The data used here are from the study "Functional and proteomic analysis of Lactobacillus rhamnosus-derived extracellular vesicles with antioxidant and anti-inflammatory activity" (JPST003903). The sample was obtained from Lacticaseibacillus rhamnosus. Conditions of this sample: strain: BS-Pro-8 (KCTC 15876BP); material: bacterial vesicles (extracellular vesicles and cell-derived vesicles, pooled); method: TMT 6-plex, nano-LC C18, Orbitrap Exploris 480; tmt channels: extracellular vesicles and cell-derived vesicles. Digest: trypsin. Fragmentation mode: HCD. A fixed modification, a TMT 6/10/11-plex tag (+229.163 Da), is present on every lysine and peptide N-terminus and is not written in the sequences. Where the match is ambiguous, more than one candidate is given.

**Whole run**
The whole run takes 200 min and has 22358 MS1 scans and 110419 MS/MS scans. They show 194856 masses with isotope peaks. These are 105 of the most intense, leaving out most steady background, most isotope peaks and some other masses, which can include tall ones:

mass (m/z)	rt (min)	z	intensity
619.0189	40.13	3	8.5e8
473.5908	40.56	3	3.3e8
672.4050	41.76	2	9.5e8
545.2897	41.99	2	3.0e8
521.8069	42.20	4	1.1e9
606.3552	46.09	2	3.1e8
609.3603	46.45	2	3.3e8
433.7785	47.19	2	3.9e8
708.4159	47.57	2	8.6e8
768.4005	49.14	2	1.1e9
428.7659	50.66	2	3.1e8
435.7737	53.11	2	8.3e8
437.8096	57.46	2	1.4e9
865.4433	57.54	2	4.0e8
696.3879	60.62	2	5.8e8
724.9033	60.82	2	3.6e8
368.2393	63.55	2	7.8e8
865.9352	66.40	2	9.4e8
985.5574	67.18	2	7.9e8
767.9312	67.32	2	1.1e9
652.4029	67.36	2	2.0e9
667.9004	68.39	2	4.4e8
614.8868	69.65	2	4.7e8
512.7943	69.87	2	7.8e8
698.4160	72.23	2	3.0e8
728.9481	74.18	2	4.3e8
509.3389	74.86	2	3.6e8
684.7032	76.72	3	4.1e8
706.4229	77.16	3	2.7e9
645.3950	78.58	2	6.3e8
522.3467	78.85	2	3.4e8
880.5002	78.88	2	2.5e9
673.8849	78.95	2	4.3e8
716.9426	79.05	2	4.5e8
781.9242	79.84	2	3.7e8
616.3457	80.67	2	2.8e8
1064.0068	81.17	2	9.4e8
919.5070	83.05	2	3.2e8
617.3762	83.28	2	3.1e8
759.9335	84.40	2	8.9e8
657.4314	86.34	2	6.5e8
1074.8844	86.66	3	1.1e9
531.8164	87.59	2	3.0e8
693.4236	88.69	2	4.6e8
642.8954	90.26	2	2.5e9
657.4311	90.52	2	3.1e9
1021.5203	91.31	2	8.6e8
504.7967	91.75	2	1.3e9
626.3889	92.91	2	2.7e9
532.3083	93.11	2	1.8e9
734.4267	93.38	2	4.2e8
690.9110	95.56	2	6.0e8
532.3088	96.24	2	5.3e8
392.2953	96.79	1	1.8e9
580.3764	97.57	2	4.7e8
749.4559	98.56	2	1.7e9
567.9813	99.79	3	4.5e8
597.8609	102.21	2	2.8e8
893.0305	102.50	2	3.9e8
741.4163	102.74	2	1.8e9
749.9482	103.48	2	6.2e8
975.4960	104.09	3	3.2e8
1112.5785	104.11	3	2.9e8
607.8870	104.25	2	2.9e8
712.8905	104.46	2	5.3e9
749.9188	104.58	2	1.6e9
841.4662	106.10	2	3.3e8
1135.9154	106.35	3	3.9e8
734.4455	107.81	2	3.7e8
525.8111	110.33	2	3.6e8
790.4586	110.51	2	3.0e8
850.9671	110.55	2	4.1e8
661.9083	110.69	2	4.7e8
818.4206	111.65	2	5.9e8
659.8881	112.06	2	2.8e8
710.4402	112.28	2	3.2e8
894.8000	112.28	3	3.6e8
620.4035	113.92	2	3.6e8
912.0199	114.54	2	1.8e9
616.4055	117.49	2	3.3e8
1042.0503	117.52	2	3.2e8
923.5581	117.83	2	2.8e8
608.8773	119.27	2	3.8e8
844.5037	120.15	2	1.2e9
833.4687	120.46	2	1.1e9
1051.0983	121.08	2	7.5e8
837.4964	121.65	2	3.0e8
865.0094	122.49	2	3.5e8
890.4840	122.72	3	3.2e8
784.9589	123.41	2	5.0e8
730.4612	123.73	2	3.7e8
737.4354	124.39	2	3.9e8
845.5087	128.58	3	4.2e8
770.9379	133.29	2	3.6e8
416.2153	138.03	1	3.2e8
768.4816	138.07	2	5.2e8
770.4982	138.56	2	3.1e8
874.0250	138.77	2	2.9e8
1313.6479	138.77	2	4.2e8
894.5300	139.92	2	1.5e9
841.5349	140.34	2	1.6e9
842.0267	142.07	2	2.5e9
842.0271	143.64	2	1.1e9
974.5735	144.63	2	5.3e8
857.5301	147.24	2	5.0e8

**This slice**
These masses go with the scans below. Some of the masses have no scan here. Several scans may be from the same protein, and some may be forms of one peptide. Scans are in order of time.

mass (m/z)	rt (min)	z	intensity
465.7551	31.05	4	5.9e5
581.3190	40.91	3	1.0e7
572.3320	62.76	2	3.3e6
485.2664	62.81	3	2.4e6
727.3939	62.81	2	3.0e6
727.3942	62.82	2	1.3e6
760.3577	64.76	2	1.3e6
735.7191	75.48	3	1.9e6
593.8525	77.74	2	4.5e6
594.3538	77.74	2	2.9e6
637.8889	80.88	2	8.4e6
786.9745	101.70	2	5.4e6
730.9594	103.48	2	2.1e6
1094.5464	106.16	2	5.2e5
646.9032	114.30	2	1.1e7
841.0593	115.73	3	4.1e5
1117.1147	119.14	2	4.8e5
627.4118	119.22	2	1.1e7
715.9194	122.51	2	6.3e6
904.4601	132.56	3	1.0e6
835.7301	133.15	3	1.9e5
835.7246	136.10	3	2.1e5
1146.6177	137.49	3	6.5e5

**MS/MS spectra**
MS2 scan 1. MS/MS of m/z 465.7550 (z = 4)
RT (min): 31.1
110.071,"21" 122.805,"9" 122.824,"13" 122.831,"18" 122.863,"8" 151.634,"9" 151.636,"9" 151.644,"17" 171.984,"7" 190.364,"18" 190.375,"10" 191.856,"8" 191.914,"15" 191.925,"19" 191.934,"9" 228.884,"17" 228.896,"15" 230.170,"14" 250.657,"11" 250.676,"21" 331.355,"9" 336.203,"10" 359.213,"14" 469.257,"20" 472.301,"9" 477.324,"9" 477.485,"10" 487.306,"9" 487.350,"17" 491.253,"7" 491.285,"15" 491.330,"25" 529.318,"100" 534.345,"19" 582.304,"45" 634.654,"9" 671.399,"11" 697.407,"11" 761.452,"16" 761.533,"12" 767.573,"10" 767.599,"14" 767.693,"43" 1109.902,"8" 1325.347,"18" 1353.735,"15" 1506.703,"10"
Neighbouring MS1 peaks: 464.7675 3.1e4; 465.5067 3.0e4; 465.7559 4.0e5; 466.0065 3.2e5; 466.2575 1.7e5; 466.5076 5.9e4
Assignment: ELGPAPEHEHGTK
Reliability: very high
Source protein: DNA gyrase subunit B (gyrB, A0AAP8J1P1)
Peak identities: immonium H at 110.071, tag ion at 230.170, y4²⁺ at 336.203, b1 at 359.213, y6²⁺ at 469.257, b2 at 472.301, y2 at 477.324, b3 at 529.318, y3 at 534.345, y8²⁺ at 582.304, y4 at 671.399, b5 at 697.407

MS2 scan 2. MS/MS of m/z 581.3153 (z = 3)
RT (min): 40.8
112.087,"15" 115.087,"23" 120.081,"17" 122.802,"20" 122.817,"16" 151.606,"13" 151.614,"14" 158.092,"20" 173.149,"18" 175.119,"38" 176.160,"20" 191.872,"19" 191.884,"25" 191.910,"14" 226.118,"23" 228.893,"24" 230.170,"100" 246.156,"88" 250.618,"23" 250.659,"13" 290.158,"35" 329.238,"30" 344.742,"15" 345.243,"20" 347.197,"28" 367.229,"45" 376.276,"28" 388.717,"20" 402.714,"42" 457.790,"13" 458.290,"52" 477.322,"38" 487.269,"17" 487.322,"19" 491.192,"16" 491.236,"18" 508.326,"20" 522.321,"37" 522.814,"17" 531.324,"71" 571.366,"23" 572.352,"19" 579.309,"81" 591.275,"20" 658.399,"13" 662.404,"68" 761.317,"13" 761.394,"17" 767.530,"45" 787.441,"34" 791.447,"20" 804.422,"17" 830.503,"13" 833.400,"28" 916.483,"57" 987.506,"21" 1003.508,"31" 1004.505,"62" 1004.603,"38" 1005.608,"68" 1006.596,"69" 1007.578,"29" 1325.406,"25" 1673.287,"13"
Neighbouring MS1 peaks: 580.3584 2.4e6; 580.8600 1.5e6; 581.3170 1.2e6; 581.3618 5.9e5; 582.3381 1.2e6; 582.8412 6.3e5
Assignment: HPDPQFEGQTK
Reliability: very high
Source protein: DNA gyrase subunit B (gyrB, A0AAP8J1P1)
Peak identities: immonium F at 120.081, tag ion at 230.170, b3²⁺ at 290.158, b1 at 367.229, y1 at 376.276, b5²⁺ at 402.714, y2 at 477.322, b3 at 579.309, y4 at 662.404, y5 at 791.447, b5 at 804.422

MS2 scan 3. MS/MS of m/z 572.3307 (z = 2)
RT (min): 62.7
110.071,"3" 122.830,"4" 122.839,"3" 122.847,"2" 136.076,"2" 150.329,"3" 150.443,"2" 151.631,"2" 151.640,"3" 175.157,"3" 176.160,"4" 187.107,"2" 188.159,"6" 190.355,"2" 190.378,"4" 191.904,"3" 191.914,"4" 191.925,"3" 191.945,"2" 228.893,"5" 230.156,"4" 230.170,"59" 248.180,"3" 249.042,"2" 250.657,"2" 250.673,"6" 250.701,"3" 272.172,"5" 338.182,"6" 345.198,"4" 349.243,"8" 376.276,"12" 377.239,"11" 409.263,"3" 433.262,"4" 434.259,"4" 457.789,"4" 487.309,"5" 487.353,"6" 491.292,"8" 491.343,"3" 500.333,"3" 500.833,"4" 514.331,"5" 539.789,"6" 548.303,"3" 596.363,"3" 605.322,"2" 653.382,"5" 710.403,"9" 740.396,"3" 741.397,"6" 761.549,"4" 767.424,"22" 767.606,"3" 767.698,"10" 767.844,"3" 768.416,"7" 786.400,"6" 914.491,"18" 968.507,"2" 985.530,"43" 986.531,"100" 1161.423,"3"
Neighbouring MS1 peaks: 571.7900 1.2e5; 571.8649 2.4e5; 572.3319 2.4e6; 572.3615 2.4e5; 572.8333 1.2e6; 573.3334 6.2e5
Assignment: FGGGGYK
Reliability: very high
Source protein: DNA gyrase subunit B (gyrB, A0AAP8J1P1)
Peak identities: immonium Y at 136.076, tag ion at 230.170, a1 at 349.243, y1 at 376.276, b1 at 377.239, b2 at 434.259, b4 at 548.303, y3 at 596.363, b5 at 605.322, y4 at 653.382, y5 at 710.403, y6 at 767.424

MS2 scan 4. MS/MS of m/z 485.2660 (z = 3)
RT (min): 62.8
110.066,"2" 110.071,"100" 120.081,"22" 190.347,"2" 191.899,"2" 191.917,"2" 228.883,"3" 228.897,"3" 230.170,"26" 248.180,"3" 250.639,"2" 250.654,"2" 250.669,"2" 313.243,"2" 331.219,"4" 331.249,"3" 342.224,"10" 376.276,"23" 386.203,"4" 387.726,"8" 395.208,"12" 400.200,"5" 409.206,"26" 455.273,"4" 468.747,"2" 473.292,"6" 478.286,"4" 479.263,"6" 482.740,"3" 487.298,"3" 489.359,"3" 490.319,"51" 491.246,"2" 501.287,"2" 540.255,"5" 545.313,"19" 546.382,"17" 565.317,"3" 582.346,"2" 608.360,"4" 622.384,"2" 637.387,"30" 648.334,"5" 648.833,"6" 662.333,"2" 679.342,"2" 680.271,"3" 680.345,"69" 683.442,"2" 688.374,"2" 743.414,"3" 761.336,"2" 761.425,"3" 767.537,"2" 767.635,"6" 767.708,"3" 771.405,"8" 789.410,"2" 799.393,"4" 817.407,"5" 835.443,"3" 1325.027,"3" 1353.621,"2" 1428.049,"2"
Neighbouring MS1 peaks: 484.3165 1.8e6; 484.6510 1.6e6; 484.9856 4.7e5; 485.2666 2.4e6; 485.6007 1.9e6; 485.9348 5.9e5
Assignment: TFSDHFNK
Reliability: very high
Source protein: DNA gyrase subunit B (gyrB, A0AAP8J1P1)
Peak identities: immonium H at 110.071, immonium F at 120.081, tag ion at 230.170, b1 at 331.219, y1 at 376.276, y4²⁺ at 387.726, b5-H2O²⁺ at 400.200, b5²⁺ at 409.206, y2-NH3 at 473.292, b2 at 478.286, precursor-H2O³⁺ at 479.263, b6²⁺ at 482.740, y2 at 490.319, b3 at 565.317, y3 at 637.387, b4-H2O at 662.333, b4 at 680.345, a5 at 789.410, b5-H2O at 799.393, b5 at 817.407

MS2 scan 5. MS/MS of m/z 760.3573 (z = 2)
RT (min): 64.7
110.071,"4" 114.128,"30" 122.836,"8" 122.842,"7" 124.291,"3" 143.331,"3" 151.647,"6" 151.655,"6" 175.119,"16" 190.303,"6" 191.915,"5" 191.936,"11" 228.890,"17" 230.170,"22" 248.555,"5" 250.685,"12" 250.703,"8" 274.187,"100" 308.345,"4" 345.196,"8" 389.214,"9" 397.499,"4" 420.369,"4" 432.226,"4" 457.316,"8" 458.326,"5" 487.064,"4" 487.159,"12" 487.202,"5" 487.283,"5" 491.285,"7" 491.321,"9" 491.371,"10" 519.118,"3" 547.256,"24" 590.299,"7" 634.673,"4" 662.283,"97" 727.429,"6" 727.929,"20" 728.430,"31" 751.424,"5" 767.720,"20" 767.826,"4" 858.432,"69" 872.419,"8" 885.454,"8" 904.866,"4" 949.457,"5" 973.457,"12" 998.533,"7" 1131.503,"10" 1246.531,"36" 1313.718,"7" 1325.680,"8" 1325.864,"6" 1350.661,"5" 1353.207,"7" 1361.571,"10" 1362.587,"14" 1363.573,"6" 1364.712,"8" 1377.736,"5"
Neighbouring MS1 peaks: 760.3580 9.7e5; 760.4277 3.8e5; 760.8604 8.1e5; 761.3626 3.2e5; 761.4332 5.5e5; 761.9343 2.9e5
Assignment: DSDDPLSGDDVR
Reliability: very high
Source protein: DNA gyrase subunit B (gyrB, A0AAP8J1P1)
Peak identities: y1 at 175.119, tag ion at 230.170, y2 at 274.187, b1 at 345.196, y3 at 389.214, b2 at 432.226, b3 at 547.256, b4 at 662.283, y8 at 858.432, b6 at 872.419, y9 at 973.457, b9 at 1131.503, b10 at 1246.531

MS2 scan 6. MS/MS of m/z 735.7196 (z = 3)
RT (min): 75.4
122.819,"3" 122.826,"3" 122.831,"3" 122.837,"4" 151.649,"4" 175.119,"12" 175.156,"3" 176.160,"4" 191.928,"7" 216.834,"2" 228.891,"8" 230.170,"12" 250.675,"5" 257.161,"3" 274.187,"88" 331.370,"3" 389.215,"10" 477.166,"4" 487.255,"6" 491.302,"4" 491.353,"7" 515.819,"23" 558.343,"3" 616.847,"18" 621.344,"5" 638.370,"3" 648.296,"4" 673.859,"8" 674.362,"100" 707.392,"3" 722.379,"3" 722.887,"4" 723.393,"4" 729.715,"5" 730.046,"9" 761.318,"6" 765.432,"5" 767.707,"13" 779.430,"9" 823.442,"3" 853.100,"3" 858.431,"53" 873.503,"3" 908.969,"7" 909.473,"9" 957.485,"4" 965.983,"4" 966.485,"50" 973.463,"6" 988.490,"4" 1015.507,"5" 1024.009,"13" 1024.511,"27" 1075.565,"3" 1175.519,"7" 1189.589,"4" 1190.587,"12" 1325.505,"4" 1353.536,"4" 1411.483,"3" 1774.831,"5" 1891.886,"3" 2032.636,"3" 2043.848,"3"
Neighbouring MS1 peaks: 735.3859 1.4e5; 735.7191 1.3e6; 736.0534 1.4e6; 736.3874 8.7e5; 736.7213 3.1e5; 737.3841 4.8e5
Compared with scan 5, the neutral mass is about 685.44 Da heavier. The peaks in common include that scan's y1, y2, y3, y8 and y9.
Assignment: SGALKDSDDPLSGDDVR
Reliability: very high
Source protein: DNA gyrase subunit B (gyrB, A0AAP8J1P1)
Peak identities: y1 at 175.119, tag ion at 230.170, y2-NH3 at 257.161, y2 at 274.187, y3 at 389.215, b6²⁺ at 515.819, b4 at 558.343, b8²⁺ at 616.847, y6 at 648.296, b9²⁺ at 674.362, b10²⁺ at 722.887, b10²⁺+i at 723.393, precursor-H2O³⁺ at 729.715, precursor-NH3³⁺ at 730.046, b11²⁺ at 779.430, y8 at 858.431, b14²⁺ at 908.969, b14²⁺+i at 909.473, b15-H2O²⁺ at 957.485, b15²⁺ at 966.485, y9 at 973.463, y11 at 1175.519

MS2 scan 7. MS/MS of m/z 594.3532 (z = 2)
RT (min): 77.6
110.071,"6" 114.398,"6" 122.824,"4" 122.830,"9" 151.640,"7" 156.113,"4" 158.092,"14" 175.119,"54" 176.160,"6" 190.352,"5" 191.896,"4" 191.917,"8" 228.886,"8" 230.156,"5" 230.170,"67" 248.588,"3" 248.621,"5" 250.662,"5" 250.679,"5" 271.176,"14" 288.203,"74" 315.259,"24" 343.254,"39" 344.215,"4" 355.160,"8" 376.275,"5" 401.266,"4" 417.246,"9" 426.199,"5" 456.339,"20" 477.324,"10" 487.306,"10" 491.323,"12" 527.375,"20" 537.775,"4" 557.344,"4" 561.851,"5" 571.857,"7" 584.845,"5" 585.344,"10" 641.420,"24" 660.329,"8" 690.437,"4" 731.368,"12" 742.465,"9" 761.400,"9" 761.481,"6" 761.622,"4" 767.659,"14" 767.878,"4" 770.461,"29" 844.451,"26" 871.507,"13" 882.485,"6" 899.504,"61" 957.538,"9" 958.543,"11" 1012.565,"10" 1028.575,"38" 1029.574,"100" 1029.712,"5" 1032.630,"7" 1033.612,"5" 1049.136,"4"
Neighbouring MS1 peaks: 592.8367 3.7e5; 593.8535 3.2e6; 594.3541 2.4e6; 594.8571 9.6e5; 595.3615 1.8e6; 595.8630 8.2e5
Assignment: ILANEEIR as its M+1 isotope
Reliability: very high
Source protein: DNA gyrase subunit B (gyrB, A0AAP8J1P1)
Peak identities: y1-NH3 at 158.092, y1 at 175.119, tag ion at 230.170, y2-NH3 at 271.176, y2 at 288.203, a1 at 315.259, b1 at 343.254, y3 at 417.246, b2 at 456.339, b3 at 527.375, precursor-H2O²⁺ at 584.845, precursor-NH3²⁺ at 585.344, b4 at 641.420, y5 at 660.329, y6 at 731.368, a5 at 742.465, b5 at 770.461, y7 at 844.451, a6 at 871.507, b6-NH3 at 882.485, b6 at 899.504

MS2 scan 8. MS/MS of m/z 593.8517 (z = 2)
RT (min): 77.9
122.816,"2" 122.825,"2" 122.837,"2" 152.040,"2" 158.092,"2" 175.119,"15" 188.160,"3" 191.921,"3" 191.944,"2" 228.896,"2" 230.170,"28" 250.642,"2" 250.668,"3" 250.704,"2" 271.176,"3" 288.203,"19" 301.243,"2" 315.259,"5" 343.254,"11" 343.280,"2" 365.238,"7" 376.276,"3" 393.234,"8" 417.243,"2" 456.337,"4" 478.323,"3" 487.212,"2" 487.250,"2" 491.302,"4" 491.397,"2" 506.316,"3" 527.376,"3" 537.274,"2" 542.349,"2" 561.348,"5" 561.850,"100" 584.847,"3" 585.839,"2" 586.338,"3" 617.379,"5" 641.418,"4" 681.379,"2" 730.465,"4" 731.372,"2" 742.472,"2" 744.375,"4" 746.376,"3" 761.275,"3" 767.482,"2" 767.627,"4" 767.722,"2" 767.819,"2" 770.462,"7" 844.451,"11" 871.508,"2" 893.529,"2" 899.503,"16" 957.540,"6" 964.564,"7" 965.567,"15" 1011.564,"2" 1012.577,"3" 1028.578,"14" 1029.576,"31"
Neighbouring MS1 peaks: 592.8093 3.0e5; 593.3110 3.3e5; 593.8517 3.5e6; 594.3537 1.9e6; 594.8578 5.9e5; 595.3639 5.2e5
Assignment: ILANEEIR
Reliability: very high
Source protein: DNA gyrase subunit B (gyrB, A0AAP8J1P1)
Peak identities: y1-NH3 at 158.092, y1 at 175.119, tag ion at 230.170, y2-NH3 at 271.176, y2 at 288.203, a1 at 315.259, b1 at 343.254, y3 at 417.243, b2 at 456.337, b3 at 527.376, precursor-H2O²⁺ at 584.847, b4 at 641.418, y6 at 731.372, b5 at 770.462, y7 at 844.451, a6 at 871.508, b6 at 899.503

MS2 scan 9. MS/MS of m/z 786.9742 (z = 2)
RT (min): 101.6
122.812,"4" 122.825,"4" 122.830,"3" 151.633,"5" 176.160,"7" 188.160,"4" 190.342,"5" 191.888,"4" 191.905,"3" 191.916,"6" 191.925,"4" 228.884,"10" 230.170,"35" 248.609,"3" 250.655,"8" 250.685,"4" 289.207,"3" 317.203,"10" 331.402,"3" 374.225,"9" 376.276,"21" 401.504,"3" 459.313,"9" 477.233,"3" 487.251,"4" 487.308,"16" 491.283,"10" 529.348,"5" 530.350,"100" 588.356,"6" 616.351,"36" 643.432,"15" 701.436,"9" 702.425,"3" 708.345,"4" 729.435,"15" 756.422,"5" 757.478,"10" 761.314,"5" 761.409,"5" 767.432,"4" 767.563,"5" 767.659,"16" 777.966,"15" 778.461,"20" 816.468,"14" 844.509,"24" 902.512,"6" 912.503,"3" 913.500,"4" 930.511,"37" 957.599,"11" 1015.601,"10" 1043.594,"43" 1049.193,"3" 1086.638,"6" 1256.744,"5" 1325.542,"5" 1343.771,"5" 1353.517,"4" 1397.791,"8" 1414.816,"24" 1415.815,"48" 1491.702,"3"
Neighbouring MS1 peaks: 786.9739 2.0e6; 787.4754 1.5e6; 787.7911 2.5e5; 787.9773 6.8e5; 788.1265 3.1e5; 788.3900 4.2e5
Assignment: SGLEISNLPGK
Reliability: very high
Source protein: DNA gyrase subunit B (gyrB, A0AAP8J1P1)
Peak identities: tag ion at 230.170, a1 at 289.207, b1 at 317.203, b2 at 374.225, y1 at 376.276, a3 at 459.313, b3 at 487.308, y3 at 530.350, a4 at 588.356, b4 at 616.351, y4 at 643.432, a5 at 701.436, b5 at 729.435, y5 at 757.478, precursor-H2O²⁺ at 777.966, precursor-NH3²⁺ at 778.461, b6 at 816.468, y6 at 844.509, a7 at 902.512, b7-H2O at 912.503, b7 at 930.511, y7 at 957.599, a8 at 1015.601, b8 at 1043.594, y8 at 1086.638, y10 at 1256.744

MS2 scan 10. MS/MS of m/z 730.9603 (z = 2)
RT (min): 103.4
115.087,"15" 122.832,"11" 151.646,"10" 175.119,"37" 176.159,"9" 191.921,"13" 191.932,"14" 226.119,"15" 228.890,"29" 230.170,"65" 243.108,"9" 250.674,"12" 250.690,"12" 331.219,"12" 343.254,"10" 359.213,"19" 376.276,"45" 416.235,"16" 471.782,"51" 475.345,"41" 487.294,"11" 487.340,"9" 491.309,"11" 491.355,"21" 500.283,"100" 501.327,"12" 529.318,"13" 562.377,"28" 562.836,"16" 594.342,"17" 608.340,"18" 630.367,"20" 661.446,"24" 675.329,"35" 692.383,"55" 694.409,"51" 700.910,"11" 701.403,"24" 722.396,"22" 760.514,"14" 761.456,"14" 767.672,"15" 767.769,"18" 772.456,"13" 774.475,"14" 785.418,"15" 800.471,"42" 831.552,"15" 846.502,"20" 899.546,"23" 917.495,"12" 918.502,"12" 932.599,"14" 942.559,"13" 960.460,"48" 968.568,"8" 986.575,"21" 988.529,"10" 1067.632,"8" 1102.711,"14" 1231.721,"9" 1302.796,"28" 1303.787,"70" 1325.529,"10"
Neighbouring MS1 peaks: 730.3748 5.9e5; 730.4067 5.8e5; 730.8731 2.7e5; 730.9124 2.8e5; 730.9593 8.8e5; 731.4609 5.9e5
Assignment: EGLTAVVSVK
Reliability: very high
Source protein: DNA gyrase subunit B (gyrB, A0AAP8J1P1)
Peak identities: tag ion at 230.170, a1 at 331.219, b1 at 359.213, y1 at 376.276, b2 at 416.235, y2 at 475.345, a3 at 501.327, b3 at 529.318, y3 at 562.377, b4 at 630.367, y4 at 661.446, b5 at 701.403, y5 at 760.514, b6 at 800.471, y6 at 831.552, b7 at 899.546, y7 at 932.599, b8-H2O at 968.568, b8 at 986.575, b9-H2O at 1067.632, y9 at 1102.711

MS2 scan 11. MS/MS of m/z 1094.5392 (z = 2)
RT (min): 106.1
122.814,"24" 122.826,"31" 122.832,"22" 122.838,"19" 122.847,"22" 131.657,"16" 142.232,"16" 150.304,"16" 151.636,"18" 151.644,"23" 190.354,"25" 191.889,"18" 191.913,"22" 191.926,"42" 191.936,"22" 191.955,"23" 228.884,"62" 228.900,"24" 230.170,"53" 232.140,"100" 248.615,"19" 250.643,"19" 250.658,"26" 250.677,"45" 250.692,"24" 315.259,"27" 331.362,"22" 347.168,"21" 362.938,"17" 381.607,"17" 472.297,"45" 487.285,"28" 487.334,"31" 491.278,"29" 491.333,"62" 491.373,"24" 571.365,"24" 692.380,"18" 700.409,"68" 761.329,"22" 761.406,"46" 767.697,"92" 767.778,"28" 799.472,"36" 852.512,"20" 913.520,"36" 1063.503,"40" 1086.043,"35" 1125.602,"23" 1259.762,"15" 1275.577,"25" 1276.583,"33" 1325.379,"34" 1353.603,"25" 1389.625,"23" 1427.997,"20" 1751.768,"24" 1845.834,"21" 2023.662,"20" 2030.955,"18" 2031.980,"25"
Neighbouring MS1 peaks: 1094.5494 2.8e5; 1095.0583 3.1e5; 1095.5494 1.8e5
Assignment: IEVEVNPDNSVTVTDDGR
Reliability: high
Source protein: DNA gyrase subunit B (gyrB, A0AAP8J1P1)
Peak identities: tag ion at 230.170, y2 at 232.140, a1 at 315.259, y3 at 347.168, b2 at 472.297, b3 at 571.365, b4 at 700.409, b5 at 799.472, b6 at 913.520, y10 at 1063.503, precursor-NH3²⁺ at 1086.043, b8 at 1125.602, y12 at 1275.577, y12+i at 1276.583, y13 at 1389.625, y17 at 1845.834

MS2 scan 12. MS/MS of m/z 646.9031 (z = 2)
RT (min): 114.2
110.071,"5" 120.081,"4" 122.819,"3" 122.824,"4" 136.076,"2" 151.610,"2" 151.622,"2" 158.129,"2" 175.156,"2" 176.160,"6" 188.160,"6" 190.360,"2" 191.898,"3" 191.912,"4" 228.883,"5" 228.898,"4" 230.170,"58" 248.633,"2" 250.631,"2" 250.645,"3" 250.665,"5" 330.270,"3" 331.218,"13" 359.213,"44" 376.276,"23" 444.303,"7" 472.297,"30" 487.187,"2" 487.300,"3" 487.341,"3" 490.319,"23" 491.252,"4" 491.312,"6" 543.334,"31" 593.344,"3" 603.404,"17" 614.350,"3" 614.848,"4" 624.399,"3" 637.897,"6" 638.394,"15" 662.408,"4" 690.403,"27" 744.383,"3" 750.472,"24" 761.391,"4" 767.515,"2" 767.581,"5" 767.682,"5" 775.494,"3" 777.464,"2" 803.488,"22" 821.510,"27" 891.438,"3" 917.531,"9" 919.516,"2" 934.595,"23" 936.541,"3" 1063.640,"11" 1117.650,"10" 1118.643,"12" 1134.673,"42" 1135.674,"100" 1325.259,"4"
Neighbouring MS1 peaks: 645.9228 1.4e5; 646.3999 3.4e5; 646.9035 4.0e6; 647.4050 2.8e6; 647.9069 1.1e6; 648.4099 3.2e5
Assignment: ELAFLNK
Reliability: very high
Source protein: DNA gyrase subunit B (gyrB, A0AAP8J1P1)
Peak identities: immonium F at 120.081, tag ion at 230.170, a1 at 331.218, b1 at 359.213, y1 at 376.276, a2 at 444.303, b2 at 472.297, y2 at 490.319, b3 at 543.334, y3 at 603.404, precursor-H2O²⁺ at 637.897, precursor-NH3²⁺ at 638.394, a4 at 662.408, b4 at 690.403, y4 at 750.472, a5 at 775.494, b5 at 803.488, y5 at 821.510, b6 at 917.531, y6 at 934.595

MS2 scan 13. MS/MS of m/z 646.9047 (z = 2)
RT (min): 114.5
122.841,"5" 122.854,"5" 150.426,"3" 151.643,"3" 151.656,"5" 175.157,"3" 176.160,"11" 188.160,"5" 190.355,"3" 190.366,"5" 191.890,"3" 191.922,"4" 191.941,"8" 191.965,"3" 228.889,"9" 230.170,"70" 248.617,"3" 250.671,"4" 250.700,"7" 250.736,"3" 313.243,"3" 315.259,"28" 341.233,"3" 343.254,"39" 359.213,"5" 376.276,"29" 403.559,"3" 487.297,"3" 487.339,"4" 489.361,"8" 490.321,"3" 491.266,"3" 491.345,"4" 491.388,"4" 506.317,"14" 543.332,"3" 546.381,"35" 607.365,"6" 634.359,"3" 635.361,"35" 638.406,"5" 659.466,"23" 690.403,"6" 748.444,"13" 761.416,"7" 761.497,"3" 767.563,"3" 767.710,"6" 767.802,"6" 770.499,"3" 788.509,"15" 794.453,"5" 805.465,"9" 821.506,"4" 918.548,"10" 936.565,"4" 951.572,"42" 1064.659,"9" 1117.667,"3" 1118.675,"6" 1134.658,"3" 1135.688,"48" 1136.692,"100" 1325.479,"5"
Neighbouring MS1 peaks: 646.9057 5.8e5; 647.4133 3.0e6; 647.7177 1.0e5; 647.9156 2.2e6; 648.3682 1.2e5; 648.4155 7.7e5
Same precursor as scan 12 and at about the same time. Recurring here: that scan's b1, b3, b4, y1, y2 and y5.
Assignment: ELAFLNK
Reliability: high
Source protein: DNA gyrase subunit B (gyrB, A0AAP8J1P1)
Peak identities: tag ion at 230.170, b1 at 359.213, y1 at 376.276, y2 at 490.321, b3 at 543.332, b4 at 690.403, y5 at 821.506

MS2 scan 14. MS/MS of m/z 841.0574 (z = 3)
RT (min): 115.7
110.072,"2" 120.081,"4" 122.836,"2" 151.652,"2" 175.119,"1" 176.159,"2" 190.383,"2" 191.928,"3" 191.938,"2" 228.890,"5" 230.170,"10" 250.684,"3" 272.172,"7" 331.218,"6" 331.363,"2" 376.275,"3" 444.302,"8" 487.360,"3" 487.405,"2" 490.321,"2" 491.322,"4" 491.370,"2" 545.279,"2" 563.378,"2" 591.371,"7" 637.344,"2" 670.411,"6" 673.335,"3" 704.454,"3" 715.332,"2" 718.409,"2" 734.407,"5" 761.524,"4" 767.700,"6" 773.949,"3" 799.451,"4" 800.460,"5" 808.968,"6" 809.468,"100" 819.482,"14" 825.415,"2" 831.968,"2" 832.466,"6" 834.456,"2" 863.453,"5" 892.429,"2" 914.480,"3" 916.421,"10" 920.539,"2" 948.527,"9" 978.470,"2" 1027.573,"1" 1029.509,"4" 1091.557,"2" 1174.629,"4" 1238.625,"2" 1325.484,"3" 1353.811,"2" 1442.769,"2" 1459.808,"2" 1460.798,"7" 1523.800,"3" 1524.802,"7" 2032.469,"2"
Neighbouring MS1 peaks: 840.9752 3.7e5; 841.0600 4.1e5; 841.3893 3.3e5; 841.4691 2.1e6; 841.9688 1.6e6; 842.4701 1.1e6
Assignment: DAEQADGIFEM(+15.99)LM(+15.99)GDHVEPR
Reliability: high
Source protein: DNA gyrase subunit B (gyrB, A0AAP8J1P1)
Peak identities: immonium H at 110.072, immonium F at 120.081, y1 at 175.119, tag ion at 230.170, y2 at 272.172, b3 at 545.279, y5 at 637.344, b4 at 673.335, y8-CH4SO at 892.429, b7 at 916.421, b8 at 1029.509
Probable second peptide in the scan: TLFLDEPM(+15.99)NK, 2+, precursor 841.47. Ions: y1 at 376.275, b2 at 444.302, y2 at 490.321, b3 at 591.371, b4 at 704.454, y4 at 734.407, b5 at 819.482, y5 at 863.453, b6 at 948.527, y7 at 1091.557, y8 at 1238.625

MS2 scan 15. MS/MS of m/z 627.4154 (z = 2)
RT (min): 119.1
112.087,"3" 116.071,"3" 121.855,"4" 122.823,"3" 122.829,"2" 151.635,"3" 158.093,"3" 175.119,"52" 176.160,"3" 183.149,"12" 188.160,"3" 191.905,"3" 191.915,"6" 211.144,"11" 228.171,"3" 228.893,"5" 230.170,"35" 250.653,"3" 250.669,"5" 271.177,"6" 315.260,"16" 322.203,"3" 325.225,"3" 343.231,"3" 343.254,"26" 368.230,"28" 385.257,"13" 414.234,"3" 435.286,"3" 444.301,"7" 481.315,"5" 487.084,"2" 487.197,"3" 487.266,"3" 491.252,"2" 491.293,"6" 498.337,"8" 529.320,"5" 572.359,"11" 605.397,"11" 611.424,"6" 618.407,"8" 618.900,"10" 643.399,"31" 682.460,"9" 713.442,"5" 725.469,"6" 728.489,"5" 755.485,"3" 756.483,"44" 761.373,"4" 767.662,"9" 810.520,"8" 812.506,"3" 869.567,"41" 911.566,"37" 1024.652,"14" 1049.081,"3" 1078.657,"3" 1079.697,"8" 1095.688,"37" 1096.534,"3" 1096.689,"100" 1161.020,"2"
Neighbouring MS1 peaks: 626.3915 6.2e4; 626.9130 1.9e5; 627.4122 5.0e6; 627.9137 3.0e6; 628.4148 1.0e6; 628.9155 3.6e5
Assignment: LTQAILPIR
Reliability: very high
Source protein: DNA gyrase subunit B (gyrB, A0AAP8J1P1)
Peak identities: immonium R-NH3 at 112.087, y1-NH3 at 158.093, y1 at 175.119, int. LP-CO at 183.149, int. LP at 211.144, tag ion at 230.170, y2-NH3 at 271.177, a1 at 315.260, b1 at 343.254, y3-NH3 at 368.230, y3 at 385.257, int. TQAI at 414.234, b2 at 444.301, y4-NH3 at 481.315, y4 at 498.337, b3 at 572.359, y5 at 611.424, precursor-H2O²⁺ at 618.407, precursor-NH3²⁺ at 618.900, b4 at 643.399, y6 at 682.460, a5 at 728.489, b5 at 756.483, y7 at 810.520, b6 at 869.567, y8 at 911.566, b8 at 1079.697

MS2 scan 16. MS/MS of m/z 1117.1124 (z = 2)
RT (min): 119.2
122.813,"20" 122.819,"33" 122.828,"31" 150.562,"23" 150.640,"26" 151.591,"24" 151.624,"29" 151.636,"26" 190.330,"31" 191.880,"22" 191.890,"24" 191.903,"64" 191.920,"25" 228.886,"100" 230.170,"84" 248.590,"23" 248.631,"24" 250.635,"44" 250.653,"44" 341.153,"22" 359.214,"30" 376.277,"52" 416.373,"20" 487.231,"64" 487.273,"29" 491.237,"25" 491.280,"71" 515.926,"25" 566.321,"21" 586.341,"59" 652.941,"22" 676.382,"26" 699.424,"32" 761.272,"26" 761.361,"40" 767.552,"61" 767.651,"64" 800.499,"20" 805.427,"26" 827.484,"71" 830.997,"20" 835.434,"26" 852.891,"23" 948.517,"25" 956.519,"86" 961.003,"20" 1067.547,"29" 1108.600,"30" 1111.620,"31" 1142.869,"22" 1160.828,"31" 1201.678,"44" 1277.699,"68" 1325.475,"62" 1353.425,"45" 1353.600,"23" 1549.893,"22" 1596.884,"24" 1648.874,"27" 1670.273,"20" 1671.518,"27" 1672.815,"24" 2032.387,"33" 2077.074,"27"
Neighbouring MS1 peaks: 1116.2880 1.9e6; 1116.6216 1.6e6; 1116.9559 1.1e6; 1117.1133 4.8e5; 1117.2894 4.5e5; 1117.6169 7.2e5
Assignment: ENLLQEPIYVEGQDK
Reliability: very high
Source protein: DNA gyrase subunit B (gyrB, A0AAP8J1P1)
Peak identities: tag ion at 230.170, b1 at 359.214, y1 at 376.277, b3 at 586.341, y4 at 676.382, b4 at 699.424, y5 at 805.427, b5 at 827.484, b6 at 956.519, precursor-NH3²⁺ at 1108.600, y9 at 1277.699

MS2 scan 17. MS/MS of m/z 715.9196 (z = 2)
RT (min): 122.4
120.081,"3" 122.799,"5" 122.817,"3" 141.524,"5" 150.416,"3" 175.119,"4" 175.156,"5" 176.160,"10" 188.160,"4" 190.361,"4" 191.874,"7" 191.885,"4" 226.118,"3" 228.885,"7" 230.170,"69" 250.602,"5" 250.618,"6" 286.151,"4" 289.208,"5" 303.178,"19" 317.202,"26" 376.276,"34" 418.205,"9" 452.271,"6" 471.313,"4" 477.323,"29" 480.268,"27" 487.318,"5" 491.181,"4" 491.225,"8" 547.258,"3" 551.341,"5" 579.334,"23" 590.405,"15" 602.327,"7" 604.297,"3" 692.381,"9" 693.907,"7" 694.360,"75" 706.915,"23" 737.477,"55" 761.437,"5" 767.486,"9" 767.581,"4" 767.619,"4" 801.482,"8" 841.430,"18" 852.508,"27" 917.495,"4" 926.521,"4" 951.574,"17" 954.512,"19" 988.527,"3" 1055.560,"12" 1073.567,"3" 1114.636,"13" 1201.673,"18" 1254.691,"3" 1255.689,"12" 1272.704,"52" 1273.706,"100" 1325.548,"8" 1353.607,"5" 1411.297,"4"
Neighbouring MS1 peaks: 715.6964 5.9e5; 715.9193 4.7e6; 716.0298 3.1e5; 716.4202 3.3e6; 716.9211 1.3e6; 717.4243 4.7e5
Assignment: SYVDFLTK
Reliability: very high
Source protein: DNA gyrase subunit B (gyrB, A0AAP8J1P1)
Peak identities: immonium F at 120.081, tag ion at 230.170, a1 at 289.208, b1 at 317.202, y1 at 376.276, a2 at 452.271, y2 at 477.323, b2 at 480.268, a3 at 551.341, b3 at 579.334, y3 at 590.405, b4 at 694.360, precursor-H2O²⁺ at 706.915, y4 at 737.477, b5 at 841.430, y5 at 852.508, a6 at 926.521, y6 at 951.574, b6 at 954.512, b7 at 1055.560, y7 at 1114.636

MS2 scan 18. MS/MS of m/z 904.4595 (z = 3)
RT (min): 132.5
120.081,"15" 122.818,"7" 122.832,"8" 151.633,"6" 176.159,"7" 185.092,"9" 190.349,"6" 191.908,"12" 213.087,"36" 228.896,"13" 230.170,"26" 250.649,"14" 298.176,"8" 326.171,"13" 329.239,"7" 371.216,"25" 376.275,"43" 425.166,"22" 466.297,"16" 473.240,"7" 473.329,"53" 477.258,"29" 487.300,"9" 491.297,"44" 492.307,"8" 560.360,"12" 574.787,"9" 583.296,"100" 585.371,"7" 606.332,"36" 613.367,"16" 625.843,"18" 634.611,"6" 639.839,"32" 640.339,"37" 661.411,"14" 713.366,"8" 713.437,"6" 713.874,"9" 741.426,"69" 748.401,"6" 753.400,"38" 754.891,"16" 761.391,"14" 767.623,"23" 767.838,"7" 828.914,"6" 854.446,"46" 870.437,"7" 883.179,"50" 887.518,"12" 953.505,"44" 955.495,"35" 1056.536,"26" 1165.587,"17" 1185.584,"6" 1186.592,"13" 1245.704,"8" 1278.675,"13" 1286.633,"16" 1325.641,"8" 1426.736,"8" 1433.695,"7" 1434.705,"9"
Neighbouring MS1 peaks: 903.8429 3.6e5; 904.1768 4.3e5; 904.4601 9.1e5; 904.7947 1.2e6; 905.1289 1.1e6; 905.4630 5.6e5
Assignment: VHFQPDPDIFTETTTFDDK
Reliability: very high
Source protein: DNA gyrase subunit B (gyrB, A0AAP8J1P1)
Peak identities: immonium F at 120.081, int. PD-CO at 185.092, int. PD at 213.087, tag ion at 230.170, int. PDI at 326.171, b1 at 329.239, b4²⁺ at 371.216, y1 at 376.275, int. PDPD at 425.166, b2 at 466.297, int. PDIF at 473.240, b6²⁺ at 477.258, b8-NH3²⁺ at 574.787, b8²⁺ at 583.296, a3 at 585.371, y3 at 606.332, b3 at 613.367, b9²⁺ at 639.839, b9²⁺+i at 640.339, b10²⁺ at 713.366, b10²⁺+i at 713.874, b4 at 741.426, y4 at 753.400, b11-H2O²⁺ at 754.891, y5 at 854.446, b6 at 953.505, y6 at 955.495, y7 at 1056.536, b8 at 1165.587, y8 at 1185.584, b9 at 1278.675, y9 at 1286.633, y10 at 1433.695, y10+i at 1434.705

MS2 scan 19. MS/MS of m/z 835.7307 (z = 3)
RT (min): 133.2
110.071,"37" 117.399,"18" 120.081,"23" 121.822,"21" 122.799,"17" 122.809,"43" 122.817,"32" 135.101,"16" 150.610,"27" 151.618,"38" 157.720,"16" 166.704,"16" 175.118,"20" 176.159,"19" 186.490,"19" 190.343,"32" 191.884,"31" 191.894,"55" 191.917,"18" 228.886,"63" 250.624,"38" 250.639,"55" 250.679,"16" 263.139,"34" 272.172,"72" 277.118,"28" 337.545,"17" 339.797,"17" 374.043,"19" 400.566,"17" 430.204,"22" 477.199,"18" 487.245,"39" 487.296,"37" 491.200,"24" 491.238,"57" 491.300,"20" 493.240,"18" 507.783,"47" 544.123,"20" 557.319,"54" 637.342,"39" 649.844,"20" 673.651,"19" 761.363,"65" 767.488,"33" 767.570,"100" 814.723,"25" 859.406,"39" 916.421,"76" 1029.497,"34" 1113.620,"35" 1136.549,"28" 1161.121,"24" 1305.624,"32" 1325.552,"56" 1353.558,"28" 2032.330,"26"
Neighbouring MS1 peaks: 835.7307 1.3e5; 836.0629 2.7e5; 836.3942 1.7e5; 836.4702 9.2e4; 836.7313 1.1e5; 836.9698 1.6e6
Compared with scan 14, this peptide measures about 15.98 Da lighter. Recurring here: scan 14's b7, b8, y1, y2 and y5.
Assignment: DAEQADGIFEMLM(+15.99)GDHVEPR
Reliability: low
Alternative assignments: DAEQADGIFEM(+15.99)LMGDHVEPR (very low)
Source protein: DNA gyrase subunit B (gyrB, A0AAP8J1P1)
Peak identities for the leading candidate: immonium H at 110.071, immonium F at 120.081, y1 at 175.118, y2 at 272.172, y5 at 637.342, b6 at 859.406, b7 at 916.421, b8 at 1029.497, y10-CH4SO at 1136.549, b10 at 1305.624

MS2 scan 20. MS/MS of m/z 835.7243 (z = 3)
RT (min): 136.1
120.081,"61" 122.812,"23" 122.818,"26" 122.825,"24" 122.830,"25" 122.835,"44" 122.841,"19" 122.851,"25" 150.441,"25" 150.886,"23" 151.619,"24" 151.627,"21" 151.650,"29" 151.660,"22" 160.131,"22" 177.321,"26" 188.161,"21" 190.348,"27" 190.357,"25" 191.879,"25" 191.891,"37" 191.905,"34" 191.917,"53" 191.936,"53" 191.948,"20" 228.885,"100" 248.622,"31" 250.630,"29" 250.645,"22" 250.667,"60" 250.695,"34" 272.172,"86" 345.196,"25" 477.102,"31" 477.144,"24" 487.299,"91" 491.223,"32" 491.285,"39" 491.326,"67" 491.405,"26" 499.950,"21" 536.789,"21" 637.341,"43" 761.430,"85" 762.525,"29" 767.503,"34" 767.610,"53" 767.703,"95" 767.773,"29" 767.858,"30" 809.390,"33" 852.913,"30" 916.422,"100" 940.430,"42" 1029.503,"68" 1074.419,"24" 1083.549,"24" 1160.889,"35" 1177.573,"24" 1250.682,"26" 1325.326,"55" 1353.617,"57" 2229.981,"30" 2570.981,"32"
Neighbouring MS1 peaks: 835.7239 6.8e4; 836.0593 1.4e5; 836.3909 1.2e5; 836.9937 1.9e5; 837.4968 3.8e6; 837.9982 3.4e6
Against scan 14, the neutral mass is about 16.00 Da lighter. Recurring here: that scan's b7, b8, y2 and y5.
Assignment: DAEQADGIFEM(+15.99)LMGDHVEPR
Reliability: high
Source protein: DNA gyrase subunit B (gyrB, A0AAP8J1P1)
Peak identities: immonium F at 120.081, y4²⁺ at 250.645, y2 at 272.172, b1 at 345.196, y5 at 637.341, y7 at 809.390, b7 at 916.422, y8 at 940.430, b8 at 1029.503

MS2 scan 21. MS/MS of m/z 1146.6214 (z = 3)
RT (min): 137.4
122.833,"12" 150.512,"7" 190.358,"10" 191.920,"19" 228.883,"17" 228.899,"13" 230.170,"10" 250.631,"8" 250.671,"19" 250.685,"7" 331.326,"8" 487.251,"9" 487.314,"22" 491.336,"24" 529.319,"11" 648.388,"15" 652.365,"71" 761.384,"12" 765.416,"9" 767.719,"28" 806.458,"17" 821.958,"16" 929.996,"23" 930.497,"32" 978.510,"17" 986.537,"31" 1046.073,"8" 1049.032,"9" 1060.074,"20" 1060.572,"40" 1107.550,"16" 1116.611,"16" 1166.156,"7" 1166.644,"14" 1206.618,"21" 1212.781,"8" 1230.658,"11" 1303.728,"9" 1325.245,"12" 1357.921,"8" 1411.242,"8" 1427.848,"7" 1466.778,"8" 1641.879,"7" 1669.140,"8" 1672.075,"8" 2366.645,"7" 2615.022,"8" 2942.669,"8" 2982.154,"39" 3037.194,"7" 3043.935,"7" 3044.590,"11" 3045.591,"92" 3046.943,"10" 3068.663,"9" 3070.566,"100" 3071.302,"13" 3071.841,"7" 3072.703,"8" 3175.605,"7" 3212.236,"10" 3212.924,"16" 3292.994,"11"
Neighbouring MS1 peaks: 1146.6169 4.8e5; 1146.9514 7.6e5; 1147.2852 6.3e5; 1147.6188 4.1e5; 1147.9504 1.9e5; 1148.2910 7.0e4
Assignment: LADNTSKDPEISELFIVEGDSAGGSAK
Reliability: high
Source protein: DNA gyrase subunit B (gyrB, A0AAP8J1P1)
Peak identities: tag ion at 230.170, b3 at 529.319, y5 at 648.388, b8²⁺ at 652.365, b10²⁺ at 765.416, y7 at 806.458, b11²⁺ at 821.958, b13²⁺ at 929.996, b13²⁺+i at 930.497, y9 at 978.510, b14²⁺ at 986.537, b15²⁺ at 1060.074, b15²⁺+i at 1060.572, y10 at 1107.550, b16²⁺ at 1116.611, b17²⁺ at 1166.156, y11 at 1206.618, b18²⁺ at 1230.658, b8 at 1303.728, y13 at 1466.778

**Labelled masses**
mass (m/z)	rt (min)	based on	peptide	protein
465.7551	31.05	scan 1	ELGPAPEHEHGTK	gyrB
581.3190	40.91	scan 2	HPDPQFEGQTK	gyrB
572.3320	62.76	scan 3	FGGGGYK	gyrB
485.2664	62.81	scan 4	TFSDHFNK	gyrB
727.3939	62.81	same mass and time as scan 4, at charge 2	TFSDHFNK	gyrB
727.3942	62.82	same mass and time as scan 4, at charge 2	TFSDHFNK	gyrB
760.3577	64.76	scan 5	DSDDPLSGDDVR	gyrB
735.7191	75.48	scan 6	SGALKDSDDPLSGDDVR	gyrB
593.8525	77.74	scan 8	ILANEEIR	gyrB
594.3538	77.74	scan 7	ILANEEIR as its M+1 isotope	gyrB
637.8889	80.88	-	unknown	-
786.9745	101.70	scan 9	SGLEISNLPGK	gyrB
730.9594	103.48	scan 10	EGLTAVVSVK	gyrB
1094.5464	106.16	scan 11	IEVEVNPDNSVTVTDDGR	gyrB
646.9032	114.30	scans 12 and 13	ELAFLNK	gyrB
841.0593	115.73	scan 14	DAEQADGIFEM(+15.99)LM(+15.99)GDHVEPR	gyrB
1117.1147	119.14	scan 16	ENLLQEPIYVEGQDK	gyrB
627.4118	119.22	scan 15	LTQAILPIR	gyrB
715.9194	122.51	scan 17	SYVDFLTK	gyrB
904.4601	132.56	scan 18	VHFQPDPDIFTETTTFDDK	gyrB
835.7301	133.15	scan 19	DAEQADGIFEMLM(+15.99)GDHVEPR (site uncertain)	gyrB
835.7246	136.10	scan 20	DAEQADGIFEM(+15.99)LMGDHVEPR	gyrB
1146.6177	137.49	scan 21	LADNTSKDPEISELFIVEGDSAGGSAK	gyrB

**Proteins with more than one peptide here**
- Scans 1, 2, 3, 4, 5, 6, 7, 8, 9, 10, 11, 12, 13, 14, 15, 16, 17, 18, 19, 20 and 21: 17 peptides of DNA gyrase subunit B (gyrB, A0AAP8J1P1). These scans cover residues 72-89, 117-123, 169-200, 208-214, 241-248, 251-265, 317-354, 369-376, 413-450, 456-464, 478-485 and 616-635 of its 653 residues.